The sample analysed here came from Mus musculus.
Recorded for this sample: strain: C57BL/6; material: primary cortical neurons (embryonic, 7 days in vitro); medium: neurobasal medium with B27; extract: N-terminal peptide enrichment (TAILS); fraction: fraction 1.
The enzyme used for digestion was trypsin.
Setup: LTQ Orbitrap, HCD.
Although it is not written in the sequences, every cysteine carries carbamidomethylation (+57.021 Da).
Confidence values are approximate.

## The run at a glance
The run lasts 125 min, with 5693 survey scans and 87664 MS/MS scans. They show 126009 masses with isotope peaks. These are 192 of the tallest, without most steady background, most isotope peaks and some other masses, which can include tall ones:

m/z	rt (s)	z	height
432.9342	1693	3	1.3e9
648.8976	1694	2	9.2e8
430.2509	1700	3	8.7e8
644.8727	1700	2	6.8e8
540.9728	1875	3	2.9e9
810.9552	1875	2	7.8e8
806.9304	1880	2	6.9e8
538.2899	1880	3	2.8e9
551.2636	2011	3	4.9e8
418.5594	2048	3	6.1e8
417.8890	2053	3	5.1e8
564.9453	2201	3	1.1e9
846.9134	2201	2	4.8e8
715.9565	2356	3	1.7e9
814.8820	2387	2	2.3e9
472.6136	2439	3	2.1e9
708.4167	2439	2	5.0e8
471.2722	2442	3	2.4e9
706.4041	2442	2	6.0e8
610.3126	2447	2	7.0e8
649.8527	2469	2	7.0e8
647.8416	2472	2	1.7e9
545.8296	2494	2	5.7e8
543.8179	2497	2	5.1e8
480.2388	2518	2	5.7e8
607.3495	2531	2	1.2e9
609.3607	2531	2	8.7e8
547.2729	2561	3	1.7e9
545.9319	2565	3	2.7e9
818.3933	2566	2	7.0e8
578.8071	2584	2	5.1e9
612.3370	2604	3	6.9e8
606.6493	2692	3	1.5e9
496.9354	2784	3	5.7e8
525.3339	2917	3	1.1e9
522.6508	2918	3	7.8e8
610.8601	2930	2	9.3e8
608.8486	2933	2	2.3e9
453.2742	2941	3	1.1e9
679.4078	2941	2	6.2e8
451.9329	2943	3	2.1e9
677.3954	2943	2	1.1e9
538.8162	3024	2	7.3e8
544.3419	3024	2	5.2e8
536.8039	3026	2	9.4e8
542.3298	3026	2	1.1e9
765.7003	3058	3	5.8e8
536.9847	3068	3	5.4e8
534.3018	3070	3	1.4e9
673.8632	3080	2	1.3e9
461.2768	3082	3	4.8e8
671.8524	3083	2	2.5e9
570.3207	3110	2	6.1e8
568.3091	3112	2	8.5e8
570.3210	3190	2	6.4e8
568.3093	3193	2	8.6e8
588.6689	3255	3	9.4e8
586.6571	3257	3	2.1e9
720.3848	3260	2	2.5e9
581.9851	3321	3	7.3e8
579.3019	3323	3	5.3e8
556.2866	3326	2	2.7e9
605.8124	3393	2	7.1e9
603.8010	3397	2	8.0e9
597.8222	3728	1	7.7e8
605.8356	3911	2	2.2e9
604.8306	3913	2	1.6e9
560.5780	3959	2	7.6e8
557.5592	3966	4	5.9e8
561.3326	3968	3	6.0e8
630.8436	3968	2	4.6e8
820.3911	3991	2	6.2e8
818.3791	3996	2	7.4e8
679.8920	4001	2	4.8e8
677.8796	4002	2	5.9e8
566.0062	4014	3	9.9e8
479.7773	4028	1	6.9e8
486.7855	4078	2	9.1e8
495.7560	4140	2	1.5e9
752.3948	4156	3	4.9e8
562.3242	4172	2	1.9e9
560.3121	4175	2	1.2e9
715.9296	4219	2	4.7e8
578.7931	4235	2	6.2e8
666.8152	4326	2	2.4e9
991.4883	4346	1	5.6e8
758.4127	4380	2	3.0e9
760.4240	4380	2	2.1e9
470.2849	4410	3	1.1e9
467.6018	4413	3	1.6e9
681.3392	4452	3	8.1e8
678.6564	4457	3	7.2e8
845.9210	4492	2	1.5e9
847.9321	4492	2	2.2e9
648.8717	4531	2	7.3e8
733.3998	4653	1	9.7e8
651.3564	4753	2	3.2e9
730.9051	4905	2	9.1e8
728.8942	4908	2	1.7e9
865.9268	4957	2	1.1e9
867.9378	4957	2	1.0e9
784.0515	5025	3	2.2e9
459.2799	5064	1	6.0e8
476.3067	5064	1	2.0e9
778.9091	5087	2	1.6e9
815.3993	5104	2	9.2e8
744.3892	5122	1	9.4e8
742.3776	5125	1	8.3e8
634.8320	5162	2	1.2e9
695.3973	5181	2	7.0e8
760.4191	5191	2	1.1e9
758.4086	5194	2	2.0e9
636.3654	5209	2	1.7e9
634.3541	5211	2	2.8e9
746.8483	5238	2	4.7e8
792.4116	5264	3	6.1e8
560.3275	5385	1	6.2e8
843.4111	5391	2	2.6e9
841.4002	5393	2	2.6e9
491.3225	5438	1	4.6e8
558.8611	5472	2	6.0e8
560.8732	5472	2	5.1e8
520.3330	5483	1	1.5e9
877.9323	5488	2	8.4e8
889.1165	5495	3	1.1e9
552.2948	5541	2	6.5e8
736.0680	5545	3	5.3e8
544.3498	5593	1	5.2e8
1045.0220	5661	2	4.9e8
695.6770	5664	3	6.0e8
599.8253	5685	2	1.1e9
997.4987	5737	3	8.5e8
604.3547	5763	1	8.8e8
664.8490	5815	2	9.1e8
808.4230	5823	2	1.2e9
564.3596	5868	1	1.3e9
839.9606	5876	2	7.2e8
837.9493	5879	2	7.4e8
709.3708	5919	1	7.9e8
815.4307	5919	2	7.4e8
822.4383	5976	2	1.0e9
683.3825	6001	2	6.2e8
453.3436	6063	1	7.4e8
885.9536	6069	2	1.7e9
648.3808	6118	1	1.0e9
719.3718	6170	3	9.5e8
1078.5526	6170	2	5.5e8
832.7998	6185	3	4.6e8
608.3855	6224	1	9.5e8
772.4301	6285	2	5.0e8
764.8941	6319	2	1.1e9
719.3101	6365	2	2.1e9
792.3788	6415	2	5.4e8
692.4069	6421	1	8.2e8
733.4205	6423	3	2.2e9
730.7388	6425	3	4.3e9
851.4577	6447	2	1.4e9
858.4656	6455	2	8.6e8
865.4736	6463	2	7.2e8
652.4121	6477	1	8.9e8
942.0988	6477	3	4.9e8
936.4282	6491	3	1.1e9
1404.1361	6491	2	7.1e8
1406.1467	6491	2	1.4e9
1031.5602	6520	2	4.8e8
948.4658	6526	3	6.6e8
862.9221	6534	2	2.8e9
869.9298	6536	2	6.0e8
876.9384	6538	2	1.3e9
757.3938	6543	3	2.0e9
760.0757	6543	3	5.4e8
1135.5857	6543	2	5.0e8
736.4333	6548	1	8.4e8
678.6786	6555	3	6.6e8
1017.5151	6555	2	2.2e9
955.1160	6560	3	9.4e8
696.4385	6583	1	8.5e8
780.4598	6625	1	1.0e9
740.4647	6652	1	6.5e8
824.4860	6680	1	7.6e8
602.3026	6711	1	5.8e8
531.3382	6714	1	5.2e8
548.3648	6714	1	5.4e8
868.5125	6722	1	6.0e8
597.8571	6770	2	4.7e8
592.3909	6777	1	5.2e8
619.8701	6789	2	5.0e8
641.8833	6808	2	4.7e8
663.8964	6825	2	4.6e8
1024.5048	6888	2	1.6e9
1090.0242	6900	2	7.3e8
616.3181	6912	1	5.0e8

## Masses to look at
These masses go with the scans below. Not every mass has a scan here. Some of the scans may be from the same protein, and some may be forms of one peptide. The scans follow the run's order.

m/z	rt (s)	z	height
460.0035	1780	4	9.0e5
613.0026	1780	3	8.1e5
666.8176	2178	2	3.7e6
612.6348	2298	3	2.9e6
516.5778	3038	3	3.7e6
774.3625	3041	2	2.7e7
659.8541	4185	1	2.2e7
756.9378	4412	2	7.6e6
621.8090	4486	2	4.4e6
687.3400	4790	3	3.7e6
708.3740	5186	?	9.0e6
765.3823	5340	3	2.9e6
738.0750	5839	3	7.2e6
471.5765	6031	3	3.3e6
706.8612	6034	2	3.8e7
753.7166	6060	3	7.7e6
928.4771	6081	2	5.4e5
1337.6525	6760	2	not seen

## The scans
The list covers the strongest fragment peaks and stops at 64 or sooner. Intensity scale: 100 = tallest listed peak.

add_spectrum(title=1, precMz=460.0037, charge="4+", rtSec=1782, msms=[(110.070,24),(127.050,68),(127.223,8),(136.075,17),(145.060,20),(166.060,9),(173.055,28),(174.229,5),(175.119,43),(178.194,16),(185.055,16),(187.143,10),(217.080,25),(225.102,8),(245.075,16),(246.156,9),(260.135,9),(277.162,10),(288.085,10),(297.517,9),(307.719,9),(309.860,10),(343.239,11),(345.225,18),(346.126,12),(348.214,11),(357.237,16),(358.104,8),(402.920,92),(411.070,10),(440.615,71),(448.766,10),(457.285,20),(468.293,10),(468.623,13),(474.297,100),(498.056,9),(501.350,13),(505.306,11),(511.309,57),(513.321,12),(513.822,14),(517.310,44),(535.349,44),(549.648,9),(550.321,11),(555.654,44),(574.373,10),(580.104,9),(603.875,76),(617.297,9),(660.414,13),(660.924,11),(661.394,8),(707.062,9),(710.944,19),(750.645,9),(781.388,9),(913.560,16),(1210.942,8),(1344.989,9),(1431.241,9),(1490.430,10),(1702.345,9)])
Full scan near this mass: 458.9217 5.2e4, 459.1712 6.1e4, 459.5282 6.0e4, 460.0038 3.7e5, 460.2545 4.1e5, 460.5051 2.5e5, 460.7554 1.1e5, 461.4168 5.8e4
Assignments: 110.070 imm(H); 145.060 a2; 173.055 b2; 175.119 y1; 217.080 int. DE-CO; 245.075 int. DE; 246.156 y2; 288.085 b3; 307.719 y5 2+; 343.239 y6 2+; 345.225 y3; 346.126 int. DET; 357.237 y9 3+; 402.920 y10 3+; 440.615 y11 3+; 448.766 y8-NH3 2+; 457.285 y8 2+; 474.297 y12 3+; 501.350 y4; 517.310 y13 3+; 535.349 y9 2+; 555.654 y14 3+; 603.875 y10 2+; 660.414 y11 2+; 710.944 y12 2+; 913.560 y8
Candidate sequences: {"GDDETLHK[Dimethyl]NNALK[Dimethyl]VAR": "90%"}
From: Myosin-10 (Myh10, Q61879)

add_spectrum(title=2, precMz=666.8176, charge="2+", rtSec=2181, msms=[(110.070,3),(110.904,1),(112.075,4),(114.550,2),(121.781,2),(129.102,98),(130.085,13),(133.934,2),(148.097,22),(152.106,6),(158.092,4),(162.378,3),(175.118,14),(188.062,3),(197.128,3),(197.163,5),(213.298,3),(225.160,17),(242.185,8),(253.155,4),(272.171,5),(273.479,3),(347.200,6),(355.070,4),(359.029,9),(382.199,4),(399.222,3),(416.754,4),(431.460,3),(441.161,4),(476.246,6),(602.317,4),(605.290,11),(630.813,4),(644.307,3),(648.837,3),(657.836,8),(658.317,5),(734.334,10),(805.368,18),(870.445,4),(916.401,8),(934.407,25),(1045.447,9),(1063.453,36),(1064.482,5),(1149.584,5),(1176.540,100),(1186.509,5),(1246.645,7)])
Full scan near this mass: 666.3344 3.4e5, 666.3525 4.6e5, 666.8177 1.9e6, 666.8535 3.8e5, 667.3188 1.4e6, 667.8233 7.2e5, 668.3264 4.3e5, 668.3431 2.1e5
Assignments: 129.102 a1; 158.092 y1-NH3; 175.118 y1; 242.185 a2; 253.155 b2-NH3; 347.200 y3; 382.199 b3-NH3; 399.222 b3; 476.246 y4; 605.290 y5; 658.317 precursor-NH3 2+; 734.334 y6; 805.368 y7; 916.401 y8-H2O; 934.407 y8; 1045.447 y9-H2O; 1063.453 y9; 1176.540 y10
Candidate sequences: {"[Dimethyl]-QLEEAEEEATR": "90%"}
From: Myosin-10 (Myh10, Q61879)

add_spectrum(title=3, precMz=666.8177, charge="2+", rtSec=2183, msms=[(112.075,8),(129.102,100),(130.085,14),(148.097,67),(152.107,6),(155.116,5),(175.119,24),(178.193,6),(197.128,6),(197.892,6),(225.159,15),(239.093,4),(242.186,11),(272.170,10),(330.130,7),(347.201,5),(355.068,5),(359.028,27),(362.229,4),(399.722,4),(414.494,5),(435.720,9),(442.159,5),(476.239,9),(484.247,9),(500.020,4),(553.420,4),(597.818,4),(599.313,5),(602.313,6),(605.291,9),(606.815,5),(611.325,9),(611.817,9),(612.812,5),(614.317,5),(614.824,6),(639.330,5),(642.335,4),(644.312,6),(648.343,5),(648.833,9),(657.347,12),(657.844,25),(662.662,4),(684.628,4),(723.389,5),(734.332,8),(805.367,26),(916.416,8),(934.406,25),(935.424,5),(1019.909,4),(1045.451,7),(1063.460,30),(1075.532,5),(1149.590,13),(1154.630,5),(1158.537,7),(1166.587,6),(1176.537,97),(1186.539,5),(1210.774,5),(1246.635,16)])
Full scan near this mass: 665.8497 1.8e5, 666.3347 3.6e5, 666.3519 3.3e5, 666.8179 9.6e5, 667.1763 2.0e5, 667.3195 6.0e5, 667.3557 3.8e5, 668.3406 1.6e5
The same precursor as scan 2 and at about the same time. The peaks in common include that scan's y3, y4, y5, y6, y7, y8, y9 and y10.
Assignments: 129.102 a1; 175.119 y1; 242.186 a2; 330.130 int. EEA; 347.201 y3; 476.239 y4; 599.313 b5; 605.291 y5; 734.332 y6; 805.367 y7; 916.416 y8-H2O; 934.406 y8; 1045.451 y9-H2O; 1063.460 y9; 1158.537 b10; 1176.537 y10
Candidate sequences: {"[Dimethyl]-QLEEAEEEATR": "90%"}
From: Myosin-10 (Myh10, Q61879)

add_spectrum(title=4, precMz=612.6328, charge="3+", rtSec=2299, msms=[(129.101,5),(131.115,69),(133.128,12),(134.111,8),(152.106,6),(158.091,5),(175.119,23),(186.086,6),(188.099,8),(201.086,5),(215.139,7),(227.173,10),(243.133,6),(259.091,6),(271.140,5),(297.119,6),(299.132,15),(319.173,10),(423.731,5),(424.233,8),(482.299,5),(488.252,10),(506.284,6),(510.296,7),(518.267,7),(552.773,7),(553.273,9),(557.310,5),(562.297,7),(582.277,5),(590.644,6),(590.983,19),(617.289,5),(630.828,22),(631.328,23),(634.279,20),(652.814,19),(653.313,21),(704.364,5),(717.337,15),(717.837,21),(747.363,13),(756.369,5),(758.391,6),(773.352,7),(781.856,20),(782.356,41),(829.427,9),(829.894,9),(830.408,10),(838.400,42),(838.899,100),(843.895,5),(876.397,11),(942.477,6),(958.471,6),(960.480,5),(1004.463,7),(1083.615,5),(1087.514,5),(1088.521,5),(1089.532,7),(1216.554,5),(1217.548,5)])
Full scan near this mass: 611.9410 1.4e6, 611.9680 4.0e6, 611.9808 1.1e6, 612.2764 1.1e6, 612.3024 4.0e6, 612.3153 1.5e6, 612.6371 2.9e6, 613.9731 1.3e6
Assignments: 133.128 a1; 158.091 y1-NH3; 175.119 y1; 423.731 y8 2+; 488.252 y9 2+; 518.267 y5; 552.773 y10 2+; 553.273 y10 2+ iso1; 617.289 y11 2+; 652.814 y12 2+; 653.313 y12 2+ iso1; 717.337 y13 2+; 717.837 y13 2+ iso1; 758.391 y7-NH3; 781.856 y14 2+; 829.427 y8-NH3; 838.400 y15 2+; 958.471 y9-NH3; 1087.514 y10-NH3; 1088.521 y10-NH3 iso1; 1216.554 y11-NH3; 1217.548 y11-NH3 iso1
Candidate sequences: {"[Dimethyl:2H(4)]-QLEEAEEEATRANASR": "90%"}
From: Myosin-10 (Myh10, Q61879)

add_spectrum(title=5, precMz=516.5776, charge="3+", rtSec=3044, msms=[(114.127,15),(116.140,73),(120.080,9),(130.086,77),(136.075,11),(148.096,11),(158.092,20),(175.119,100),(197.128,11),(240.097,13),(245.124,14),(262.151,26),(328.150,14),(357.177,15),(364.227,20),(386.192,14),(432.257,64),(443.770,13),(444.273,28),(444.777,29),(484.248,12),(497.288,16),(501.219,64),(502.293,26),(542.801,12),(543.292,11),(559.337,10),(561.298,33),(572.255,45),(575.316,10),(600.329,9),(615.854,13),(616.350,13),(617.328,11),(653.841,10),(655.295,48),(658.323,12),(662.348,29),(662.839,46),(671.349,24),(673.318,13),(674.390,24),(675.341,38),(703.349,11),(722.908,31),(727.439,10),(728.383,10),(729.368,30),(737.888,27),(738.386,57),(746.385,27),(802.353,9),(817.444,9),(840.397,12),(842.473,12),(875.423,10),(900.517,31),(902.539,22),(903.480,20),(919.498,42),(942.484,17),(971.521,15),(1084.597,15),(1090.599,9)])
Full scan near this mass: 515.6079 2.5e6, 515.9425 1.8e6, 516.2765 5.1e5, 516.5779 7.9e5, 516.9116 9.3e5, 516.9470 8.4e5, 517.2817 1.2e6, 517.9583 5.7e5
Assignments: 130.086 a1; 158.092 y1-NH3; 175.119 y1; 245.124 y2-NH3; 262.151 y2; 386.192 b3; 432.257 y4; 501.219 b4; 543.292 y5-H2O; 561.298 y5; 572.255 b5; 655.295 b6-H2O; 658.323 y6-NH3; 675.341 y6; 746.385 y7; 802.353 b7; 875.423 y8
Candidate sequences: {"[Dimethyl]-ELDDATEANEGLSR": "90%"}
From: Myosin-10 (Myh10, Q61879)

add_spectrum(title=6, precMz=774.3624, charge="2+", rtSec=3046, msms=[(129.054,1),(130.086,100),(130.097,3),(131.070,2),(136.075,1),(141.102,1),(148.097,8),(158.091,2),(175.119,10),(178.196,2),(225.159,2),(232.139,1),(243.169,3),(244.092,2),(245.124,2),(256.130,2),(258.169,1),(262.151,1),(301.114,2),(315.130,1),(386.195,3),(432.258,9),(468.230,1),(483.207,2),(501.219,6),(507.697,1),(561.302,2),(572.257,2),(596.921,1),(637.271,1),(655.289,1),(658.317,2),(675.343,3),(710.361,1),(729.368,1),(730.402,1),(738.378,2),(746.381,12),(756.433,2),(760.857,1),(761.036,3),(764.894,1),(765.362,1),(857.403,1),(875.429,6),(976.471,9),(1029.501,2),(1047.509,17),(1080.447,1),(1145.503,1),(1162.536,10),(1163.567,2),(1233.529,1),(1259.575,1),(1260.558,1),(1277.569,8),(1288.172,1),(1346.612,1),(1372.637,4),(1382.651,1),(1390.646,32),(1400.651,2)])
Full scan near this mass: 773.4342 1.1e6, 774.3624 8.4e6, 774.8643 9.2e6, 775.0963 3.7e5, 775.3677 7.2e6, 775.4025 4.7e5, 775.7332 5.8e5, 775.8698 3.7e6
Same neutral mass as scan 5, in a different charge state and at about the same time. Shared peaks include that scan's b5, y1, y2, y4, y5, y6, y7 and y8.
Assignments: 130.086 a1; 158.091 y1-NH3; 175.119 y1; 243.169 a2; 244.092 int. NE; 245.124 y2-NH3; 262.151 y2; 301.114 int. NEG; 315.130 int. EAN; 386.195 b3; 432.258 y4; 483.207 b4-H2O; 501.219 b4; 561.302 y5; 572.257 b5; 655.289 b6-H2O; 658.317 y6-NH3; 675.343 y6; 746.381 y7; 765.362 precursor-H2O 2+; 875.429 y8; 976.471 y9; 1029.501 y10-H2O; 1047.509 y10; 1145.503 y11-NH3; 1162.536 y11; 1277.569 y12; 1372.637 y13-H2O; 1390.646 y13
Candidate sequences: {"[Dimethyl]-ELDDATEANEGLSR": "90%"}
From: Myosin-10 (Myh10, Q61879)

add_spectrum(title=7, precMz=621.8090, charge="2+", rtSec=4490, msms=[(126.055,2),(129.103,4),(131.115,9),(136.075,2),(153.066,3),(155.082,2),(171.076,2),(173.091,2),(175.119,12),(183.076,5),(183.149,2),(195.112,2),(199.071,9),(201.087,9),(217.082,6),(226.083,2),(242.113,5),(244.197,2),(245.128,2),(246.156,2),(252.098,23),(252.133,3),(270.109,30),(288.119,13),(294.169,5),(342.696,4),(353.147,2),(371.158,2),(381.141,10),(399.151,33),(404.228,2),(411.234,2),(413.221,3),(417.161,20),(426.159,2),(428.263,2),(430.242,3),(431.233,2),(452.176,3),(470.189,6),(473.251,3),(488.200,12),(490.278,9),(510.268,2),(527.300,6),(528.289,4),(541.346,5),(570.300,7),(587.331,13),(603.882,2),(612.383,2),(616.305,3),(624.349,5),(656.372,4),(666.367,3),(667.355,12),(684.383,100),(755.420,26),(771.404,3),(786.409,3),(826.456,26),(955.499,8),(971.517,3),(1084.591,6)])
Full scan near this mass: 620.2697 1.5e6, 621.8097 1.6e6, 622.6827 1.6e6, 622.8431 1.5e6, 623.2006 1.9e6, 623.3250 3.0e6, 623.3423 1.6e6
Assignments: 173.091 a2; 175.119 y1; 183.076 b2-H2O; 195.112 int. PP; 199.071 int. SE-H2O; 201.087 b2; 217.082 int. SE; 245.128 int. PF; 246.156 y2; 270.109 b3-H2O; 288.119 b3; 342.696 y6 2+; 399.151 b4-H2O; 413.221 int. PPFA; 417.161 b4; 470.189 b5-H2O; 473.251 y4-NH3; 488.200 b5; 490.278 y4; 510.268 int. PPPFA; 570.300 y5-NH3; 587.331 y5; 667.355 y6-NH3; 684.383 y6; 755.420 y7; 826.456 y8; 955.499 y9
Candidate sequences: {"[Acetyl]-GTSEAAPPPFAR": "99%"}
From: Dual specificity phosphatase 28 (Dusp28, Q8BTR5)

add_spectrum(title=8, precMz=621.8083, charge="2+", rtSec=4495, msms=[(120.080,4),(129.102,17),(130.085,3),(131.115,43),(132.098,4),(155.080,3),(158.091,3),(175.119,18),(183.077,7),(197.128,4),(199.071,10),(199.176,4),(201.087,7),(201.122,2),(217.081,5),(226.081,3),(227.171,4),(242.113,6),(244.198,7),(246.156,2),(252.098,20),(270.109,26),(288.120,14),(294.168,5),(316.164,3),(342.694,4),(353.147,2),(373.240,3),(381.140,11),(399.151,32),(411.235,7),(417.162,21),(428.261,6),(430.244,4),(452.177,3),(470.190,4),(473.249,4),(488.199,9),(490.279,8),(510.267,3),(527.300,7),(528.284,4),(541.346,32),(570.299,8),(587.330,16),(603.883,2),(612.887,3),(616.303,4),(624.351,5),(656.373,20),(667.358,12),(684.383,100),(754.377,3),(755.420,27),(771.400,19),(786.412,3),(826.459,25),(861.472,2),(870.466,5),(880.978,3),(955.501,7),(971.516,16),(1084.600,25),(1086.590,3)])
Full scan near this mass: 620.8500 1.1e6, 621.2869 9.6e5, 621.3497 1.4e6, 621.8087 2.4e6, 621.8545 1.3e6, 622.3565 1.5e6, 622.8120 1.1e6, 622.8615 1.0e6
The same precursor as scan 7 and at about the same time. Recurring here: scan 7's y2, y4, y5, y6, y6 2+, y7, y8 and y9.
Assignments: 120.080 imm(F); 158.091 y1-NH3; 175.119 y1; 183.077 b2-H2O; 199.071 int. SE-H2O; 201.087 b2; 217.081 int. SE; 246.156 y2; 270.109 b3-H2O; 288.120 b3; 316.164 int. PFA; 342.694 y6 2+; 399.151 b4-H2O; 417.162 b4; 470.190 b5-H2O; 473.249 y4-NH3; 488.199 b5; 490.279 y4; 510.267 int. PPPFA; 570.299 y5-NH3; 587.330 y5; 667.358 y6-NH3; 684.383 y6; 755.420 y7; 826.459 y8; 955.501 y9
Candidate sequences: {"[Acetyl]-GTSEAAPPPFAR": "99%"}
From: Dual specificity phosphatase 28 (Dusp28, Q8BTR5)

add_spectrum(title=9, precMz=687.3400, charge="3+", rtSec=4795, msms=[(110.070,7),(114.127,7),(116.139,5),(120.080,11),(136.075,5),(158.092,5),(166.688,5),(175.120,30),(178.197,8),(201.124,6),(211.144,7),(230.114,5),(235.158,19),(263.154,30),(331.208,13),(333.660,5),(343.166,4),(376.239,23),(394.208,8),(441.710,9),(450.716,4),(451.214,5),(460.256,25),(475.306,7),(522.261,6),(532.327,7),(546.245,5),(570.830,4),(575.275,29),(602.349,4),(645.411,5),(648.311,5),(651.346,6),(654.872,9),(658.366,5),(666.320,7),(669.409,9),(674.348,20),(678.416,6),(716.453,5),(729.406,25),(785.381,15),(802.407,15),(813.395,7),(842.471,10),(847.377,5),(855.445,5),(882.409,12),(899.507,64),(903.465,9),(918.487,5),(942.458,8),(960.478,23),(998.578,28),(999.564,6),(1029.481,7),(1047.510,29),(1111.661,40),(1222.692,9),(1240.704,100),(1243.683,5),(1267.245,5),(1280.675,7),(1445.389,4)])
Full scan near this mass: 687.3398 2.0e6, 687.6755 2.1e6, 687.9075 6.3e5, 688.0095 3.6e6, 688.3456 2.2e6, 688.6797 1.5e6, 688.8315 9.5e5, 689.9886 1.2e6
Assignments: none made
Candidate sequences: unknown

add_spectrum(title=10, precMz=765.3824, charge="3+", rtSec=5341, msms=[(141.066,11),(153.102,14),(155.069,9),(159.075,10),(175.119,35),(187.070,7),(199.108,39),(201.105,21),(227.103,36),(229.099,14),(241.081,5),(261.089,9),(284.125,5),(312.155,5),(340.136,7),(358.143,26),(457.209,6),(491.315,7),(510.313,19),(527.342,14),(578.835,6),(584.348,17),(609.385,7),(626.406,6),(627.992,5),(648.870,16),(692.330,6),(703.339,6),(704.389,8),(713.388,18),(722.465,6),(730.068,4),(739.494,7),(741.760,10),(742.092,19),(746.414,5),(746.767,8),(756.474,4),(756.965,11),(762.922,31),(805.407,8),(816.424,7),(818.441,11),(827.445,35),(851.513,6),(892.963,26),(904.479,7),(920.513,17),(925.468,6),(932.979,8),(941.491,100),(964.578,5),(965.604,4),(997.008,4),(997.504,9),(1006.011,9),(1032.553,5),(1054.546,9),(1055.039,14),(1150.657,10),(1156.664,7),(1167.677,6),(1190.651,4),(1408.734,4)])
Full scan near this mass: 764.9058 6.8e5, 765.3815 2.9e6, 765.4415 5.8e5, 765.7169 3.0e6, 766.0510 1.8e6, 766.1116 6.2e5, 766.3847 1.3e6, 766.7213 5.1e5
Assignments: 159.075 a2; 175.119 y1; 187.070 b2; 199.108 int. EP-CO; 201.105 int. PM-CO; 227.103 int. EP; 229.099 int. PM; 261.089 int. ME; 284.125 b3; 340.136 int. EPM-H2O; 358.143 int. EPM; 457.209 int. PMEV; 491.315 y8 2+; 510.313 y4-NH3; 527.342 y4; 584.348 y10 2+; 609.385 y5-NH3; 626.406 y5; 648.870 y11 2+; 704.389 y12-H2O 2+; 713.388 y12 2+; 722.465 y6-NH3; 739.494 y6; 762.922 y13 2+; 818.441 y14-H2O 2+; 827.445 y14 2+; 851.513 y7-NH3; 892.963 y15 2+; 932.979 y16-NH3 2+; 941.491 y16 2+; 997.008 y17-H2O 2+; 997.504 y17-NH3 2+; 1006.011 y17 2+; 1054.546 y18 2+; 1055.039 y18 2+ iso1; 1150.657 y10-NH3; 1167.677 y10; 1408.734 y12-NH3
Candidate sequences: {"GEPEPMEVEEGELEIVPVRR": "99%"}
From: Nuclear cap-binding protein subunit 3 (Ncbp3, Q8BZR9)

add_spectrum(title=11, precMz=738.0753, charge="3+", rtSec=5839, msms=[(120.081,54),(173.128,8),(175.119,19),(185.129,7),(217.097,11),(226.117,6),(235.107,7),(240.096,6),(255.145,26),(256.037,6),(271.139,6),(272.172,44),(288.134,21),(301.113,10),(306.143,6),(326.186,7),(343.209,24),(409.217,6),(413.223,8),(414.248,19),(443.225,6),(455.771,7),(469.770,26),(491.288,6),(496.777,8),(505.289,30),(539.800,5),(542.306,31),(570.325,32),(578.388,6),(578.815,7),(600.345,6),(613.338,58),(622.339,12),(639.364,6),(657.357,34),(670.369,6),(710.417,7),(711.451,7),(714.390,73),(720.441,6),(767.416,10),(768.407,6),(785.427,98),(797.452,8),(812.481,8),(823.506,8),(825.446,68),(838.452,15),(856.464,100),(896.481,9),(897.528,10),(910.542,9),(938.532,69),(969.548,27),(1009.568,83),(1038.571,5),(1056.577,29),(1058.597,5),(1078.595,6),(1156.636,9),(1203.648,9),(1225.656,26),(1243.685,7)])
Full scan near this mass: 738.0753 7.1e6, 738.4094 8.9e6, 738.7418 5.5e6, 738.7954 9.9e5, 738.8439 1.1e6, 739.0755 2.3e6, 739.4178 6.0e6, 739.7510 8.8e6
Assignments: 120.081 imm(F); 175.119 y1; 185.129 int. AL; 217.097 int. FS-H2O; 235.107 int. FS; 255.145 y2-NH3; 271.139 int. AQA; 272.172 y2; 288.134 int. AFS-H2O; 301.113 b3; 306.143 int. AFS; 326.186 y3-NH3; 343.209 y3; 413.223 b8 2+; 414.248 y4; 469.770 b9 2+; 496.777 b10-NH3 2+; 505.289 b10 2+; 542.306 y5; 570.325 b5; 613.338 y6; 622.339 b12 2+; 657.357 b6; 670.369 b13-NH3 2+; 714.390 y7; 767.416 y8-H2O; 768.407 y8-NH3; 785.427 y8; 797.452 a8; 825.446 b8; 838.452 y9-H2O; 856.464 y9; 910.542 a9; 938.532 b9; 969.548 y10; 1009.568 b10; 1038.571 y11-H2O; 1056.577 y11; 1156.636 b11; 1203.648 y12; 1225.656 b12-H2O
Candidate sequences: {"DANIK[Dimethyl]SPALAFSLAATAQAAPR": "85%", "another sequence or form": "15%"}
From: KH domain-containing RNA-binding protein QKI (Qki, Q9QYS9)

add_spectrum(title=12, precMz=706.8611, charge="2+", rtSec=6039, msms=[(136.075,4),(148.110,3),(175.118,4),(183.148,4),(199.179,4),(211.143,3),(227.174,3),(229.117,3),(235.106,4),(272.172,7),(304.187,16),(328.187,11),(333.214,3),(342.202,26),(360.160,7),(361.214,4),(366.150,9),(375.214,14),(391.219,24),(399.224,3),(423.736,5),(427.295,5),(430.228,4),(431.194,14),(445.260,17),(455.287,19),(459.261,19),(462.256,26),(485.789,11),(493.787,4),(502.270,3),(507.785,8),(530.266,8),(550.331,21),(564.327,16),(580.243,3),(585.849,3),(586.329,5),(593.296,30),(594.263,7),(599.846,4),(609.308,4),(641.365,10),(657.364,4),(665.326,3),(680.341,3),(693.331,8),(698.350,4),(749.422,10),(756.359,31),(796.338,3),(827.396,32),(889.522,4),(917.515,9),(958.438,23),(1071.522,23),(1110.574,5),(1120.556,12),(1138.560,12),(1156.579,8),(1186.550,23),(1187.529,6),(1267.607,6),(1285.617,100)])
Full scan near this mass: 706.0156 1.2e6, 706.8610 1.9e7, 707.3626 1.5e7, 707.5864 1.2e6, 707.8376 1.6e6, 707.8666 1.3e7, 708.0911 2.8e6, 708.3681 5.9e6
Assignments: 136.075 imm(Y); 199.179 a2; 227.174 b2; 229.117 int. DL; 235.106 int. AY; 304.187 y2; 328.187 int. VDL; 342.202 b3; 360.160 int. DLM; 366.150 int. MAY; 391.219 y3; 427.295 a4; 431.194 int. DLMA; 455.287 b4; 462.256 y4; 586.329 b5; 593.296 y5; 657.364 b6; 698.350 precursor-NH3 2+; 756.359 y6; 827.396 y7; 958.438 y8; 1071.522 y9; 1186.550 y10; 1267.607 y11-H2O; 1285.617 y11
Candidate sequences: {"[Dimethyl]-VVDLMAYMASK[Dimethyl]E": "90%"}
From: Glyceraldehyde-3-phosphate dehydrogenase (Gapdh, P16858)

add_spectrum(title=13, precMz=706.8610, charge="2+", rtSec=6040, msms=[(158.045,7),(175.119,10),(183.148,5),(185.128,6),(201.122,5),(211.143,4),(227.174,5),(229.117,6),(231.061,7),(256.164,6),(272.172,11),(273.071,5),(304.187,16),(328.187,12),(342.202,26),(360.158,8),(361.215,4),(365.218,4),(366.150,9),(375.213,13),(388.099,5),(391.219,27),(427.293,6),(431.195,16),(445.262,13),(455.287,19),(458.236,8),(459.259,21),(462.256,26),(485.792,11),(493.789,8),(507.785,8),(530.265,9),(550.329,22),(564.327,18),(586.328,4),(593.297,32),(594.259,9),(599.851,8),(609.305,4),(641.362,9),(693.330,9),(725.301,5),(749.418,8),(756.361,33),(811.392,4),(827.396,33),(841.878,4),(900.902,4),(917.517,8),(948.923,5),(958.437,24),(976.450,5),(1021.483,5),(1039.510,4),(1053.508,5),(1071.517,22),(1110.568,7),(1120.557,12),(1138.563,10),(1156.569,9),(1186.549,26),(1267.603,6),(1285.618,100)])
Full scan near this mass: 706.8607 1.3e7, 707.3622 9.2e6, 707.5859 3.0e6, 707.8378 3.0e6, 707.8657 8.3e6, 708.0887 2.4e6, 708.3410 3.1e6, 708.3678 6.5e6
Same precursor as scan 12 and at about the same time. Shared peaks include that scan's y4, y5, y6, y7, y8, y9, y10 and y11.
Assignments: 201.122 int. DL-CO; 227.174 b2; 229.117 int. DL; 304.187 y2; 328.187 int. VDL; 342.202 b3; 360.158 int. DLM; 366.150 int. MAY; 391.219 y3; 427.293 a4; 431.195 int. DLMA; 455.287 b4; 462.256 y4; 586.328 b5; 593.297 y5; 756.361 y6; 827.396 y7; 958.437 y8; 1053.508 y9-H2O; 1071.517 y9; 1186.549 y10; 1267.603 y11-H2O; 1285.618 y11
Candidate sequences: {"[Dimethyl]-VVDLMAYMASK[Dimethyl]E": "90%"}
From: Glyceraldehyde-3-phosphate dehydrogenase (Gapdh, P16858)

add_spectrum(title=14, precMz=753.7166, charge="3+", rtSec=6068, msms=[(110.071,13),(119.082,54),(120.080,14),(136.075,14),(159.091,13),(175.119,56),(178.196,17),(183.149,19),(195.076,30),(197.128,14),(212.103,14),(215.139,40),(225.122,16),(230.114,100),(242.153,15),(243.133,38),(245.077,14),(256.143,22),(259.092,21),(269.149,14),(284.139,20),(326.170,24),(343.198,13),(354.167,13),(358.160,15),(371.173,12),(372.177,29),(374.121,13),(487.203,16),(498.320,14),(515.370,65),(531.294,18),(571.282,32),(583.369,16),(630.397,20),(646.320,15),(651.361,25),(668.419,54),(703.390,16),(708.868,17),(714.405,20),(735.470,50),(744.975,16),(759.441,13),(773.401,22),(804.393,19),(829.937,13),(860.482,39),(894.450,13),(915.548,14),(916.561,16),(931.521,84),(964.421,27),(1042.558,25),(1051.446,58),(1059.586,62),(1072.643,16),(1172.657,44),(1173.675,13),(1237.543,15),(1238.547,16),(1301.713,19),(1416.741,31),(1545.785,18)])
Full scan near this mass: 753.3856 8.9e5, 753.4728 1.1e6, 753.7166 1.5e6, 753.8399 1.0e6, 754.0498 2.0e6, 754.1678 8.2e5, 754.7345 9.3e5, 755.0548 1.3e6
Assignments: 175.119 y1; 212.103 b2-H2O; 215.139 int. LE-CO; 225.122 int. LE-H2O; 230.114 b2; 242.153 int. QL; 243.133 int. LE; 245.077 int. ED; 259.092 int. EE; 326.170 b3-NH3; 343.198 b3; 354.167 int. LEE-H2O; 358.160 int. LED; 372.177 int. LEE; 374.121 int. EDE; 487.203 int. ELED; 515.370 y4; 630.397 y5; 651.361 y11 2+; 708.868 y12 2+; 759.441 y6; 773.401 y13 2+; 829.937 y14 2+; 860.482 y7; 894.450 y15 2+; 931.521 y8; 1042.558 y9-NH3; 1059.586 y9; 1172.657 y10; 1301.713 y11; 1416.741 y12; 1545.785 y13
Candidate sequences: {"TQLEELEDELQATEDAK[Dimethyl]LR": "85%", "another sequence or form": "15%"}
From: Myosin-10 (Myh10, Q61879) (or a close relative)

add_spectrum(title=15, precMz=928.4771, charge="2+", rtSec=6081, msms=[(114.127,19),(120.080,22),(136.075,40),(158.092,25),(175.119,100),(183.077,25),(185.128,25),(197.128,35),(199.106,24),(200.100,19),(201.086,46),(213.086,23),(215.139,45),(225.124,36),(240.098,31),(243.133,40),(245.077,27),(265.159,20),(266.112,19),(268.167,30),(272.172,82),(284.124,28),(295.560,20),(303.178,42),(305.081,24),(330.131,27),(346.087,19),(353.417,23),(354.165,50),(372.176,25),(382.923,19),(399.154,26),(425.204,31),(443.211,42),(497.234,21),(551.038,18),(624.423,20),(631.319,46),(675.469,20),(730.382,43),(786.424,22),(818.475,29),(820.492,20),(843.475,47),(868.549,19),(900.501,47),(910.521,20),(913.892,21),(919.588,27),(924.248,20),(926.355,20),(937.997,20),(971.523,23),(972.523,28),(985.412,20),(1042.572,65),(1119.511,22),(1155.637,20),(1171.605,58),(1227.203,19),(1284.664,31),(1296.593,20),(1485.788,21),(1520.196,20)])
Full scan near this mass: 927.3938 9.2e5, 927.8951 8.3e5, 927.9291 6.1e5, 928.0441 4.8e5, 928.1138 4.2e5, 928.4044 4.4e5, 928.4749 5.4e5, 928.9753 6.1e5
Assignments: 158.092 y1-NH3; 175.119 y1; 215.139 a2; 225.124 b2-H2O; 243.133 b2; 303.178 y2; 330.131 int. EAE; 354.165 b3-H2O; 372.176 b3; 425.204 b4-H2O; 443.211 b4; 631.319 y5; 730.382 y6; 843.475 y7; 971.523 y8; 972.523 y8 iso1; 1042.572 y9; 1171.605 y10
Candidate sequences: {"ELEAELEAQLVQAEQR": "99%"}
From: Nuclear distribution protein nudE-like 1 (Ndel1, Q9ERR1)

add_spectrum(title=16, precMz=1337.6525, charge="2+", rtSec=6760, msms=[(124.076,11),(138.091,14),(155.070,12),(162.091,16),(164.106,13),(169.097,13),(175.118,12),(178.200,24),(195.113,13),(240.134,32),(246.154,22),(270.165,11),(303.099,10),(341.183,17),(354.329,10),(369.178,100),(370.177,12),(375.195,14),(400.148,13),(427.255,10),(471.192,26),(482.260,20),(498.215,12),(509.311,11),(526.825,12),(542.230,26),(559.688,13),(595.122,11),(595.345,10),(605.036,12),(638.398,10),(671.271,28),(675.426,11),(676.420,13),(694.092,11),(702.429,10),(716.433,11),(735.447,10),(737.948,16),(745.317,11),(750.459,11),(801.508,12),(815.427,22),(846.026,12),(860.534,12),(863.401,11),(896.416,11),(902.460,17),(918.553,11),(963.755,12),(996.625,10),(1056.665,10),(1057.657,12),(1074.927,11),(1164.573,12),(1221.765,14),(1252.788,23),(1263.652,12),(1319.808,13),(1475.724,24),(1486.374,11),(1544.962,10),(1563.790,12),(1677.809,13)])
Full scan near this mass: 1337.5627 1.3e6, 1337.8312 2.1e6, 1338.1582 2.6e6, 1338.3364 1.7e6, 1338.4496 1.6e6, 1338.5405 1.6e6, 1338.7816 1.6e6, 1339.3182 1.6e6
Assignments: none made
Candidate sequences: unassigned

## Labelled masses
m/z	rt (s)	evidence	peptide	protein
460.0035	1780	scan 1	GDDETLHK[Dimethyl]NNALK[Dimethyl]VAR	Myh10
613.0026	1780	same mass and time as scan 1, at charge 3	GDDETLHK[Dimethyl]NNALK[Dimethyl]VAR	Myh10
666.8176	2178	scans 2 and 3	[Dimethyl]-QLEEAEEEATR	Myh10
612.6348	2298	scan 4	[Dimethyl:2H(4)]-QLEEAEEEATRANASR	Myh10
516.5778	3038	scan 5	[Dimethyl]-ELDDATEANEGLSR	Myh10
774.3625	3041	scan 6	[Dimethyl]-ELDDATEANEGLSR	Myh10
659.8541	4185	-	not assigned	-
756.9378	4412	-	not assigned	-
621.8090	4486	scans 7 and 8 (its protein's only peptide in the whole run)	[Acetyl]-GTSEAAPPPFAR	Dusp28 (rests on one peptide)
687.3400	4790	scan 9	not assigned	-
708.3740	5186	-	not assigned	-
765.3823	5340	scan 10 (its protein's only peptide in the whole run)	GEPEPMEVEEGELEIVPVRR	Ncbp3 (rests on one peptide)
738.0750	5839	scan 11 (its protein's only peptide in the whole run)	DANIK[Dimethyl]SPALAFSLAATAQAAPR	Qki (rests on one peptide)
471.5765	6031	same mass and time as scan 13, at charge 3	[Dimethyl]-VVDLMAYMASK[Dimethyl]E	Gapdh
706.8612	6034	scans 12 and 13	[Dimethyl]-VVDLMAYMASK[Dimethyl]E	Gapdh
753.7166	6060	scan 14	TQLEELEDELQATEDAK[Dimethyl]LR	Myh10 (or a close relative)
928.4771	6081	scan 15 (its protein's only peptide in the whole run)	ELEAELEAQLVQAEQR	Ndel1 (rests on one peptide)
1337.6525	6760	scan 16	not assigned	-

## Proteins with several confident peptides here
- Scans 1, 2, 3, 4, 5, 6 and 14: 5 peptides of Myosin-10 (Myh10, Q61879). These scans cover residues 1099-1114, 1546-1564, 1885-1900 and 1906-1919 of its 1976 residues. 1 of the peptides could also come from a close relative.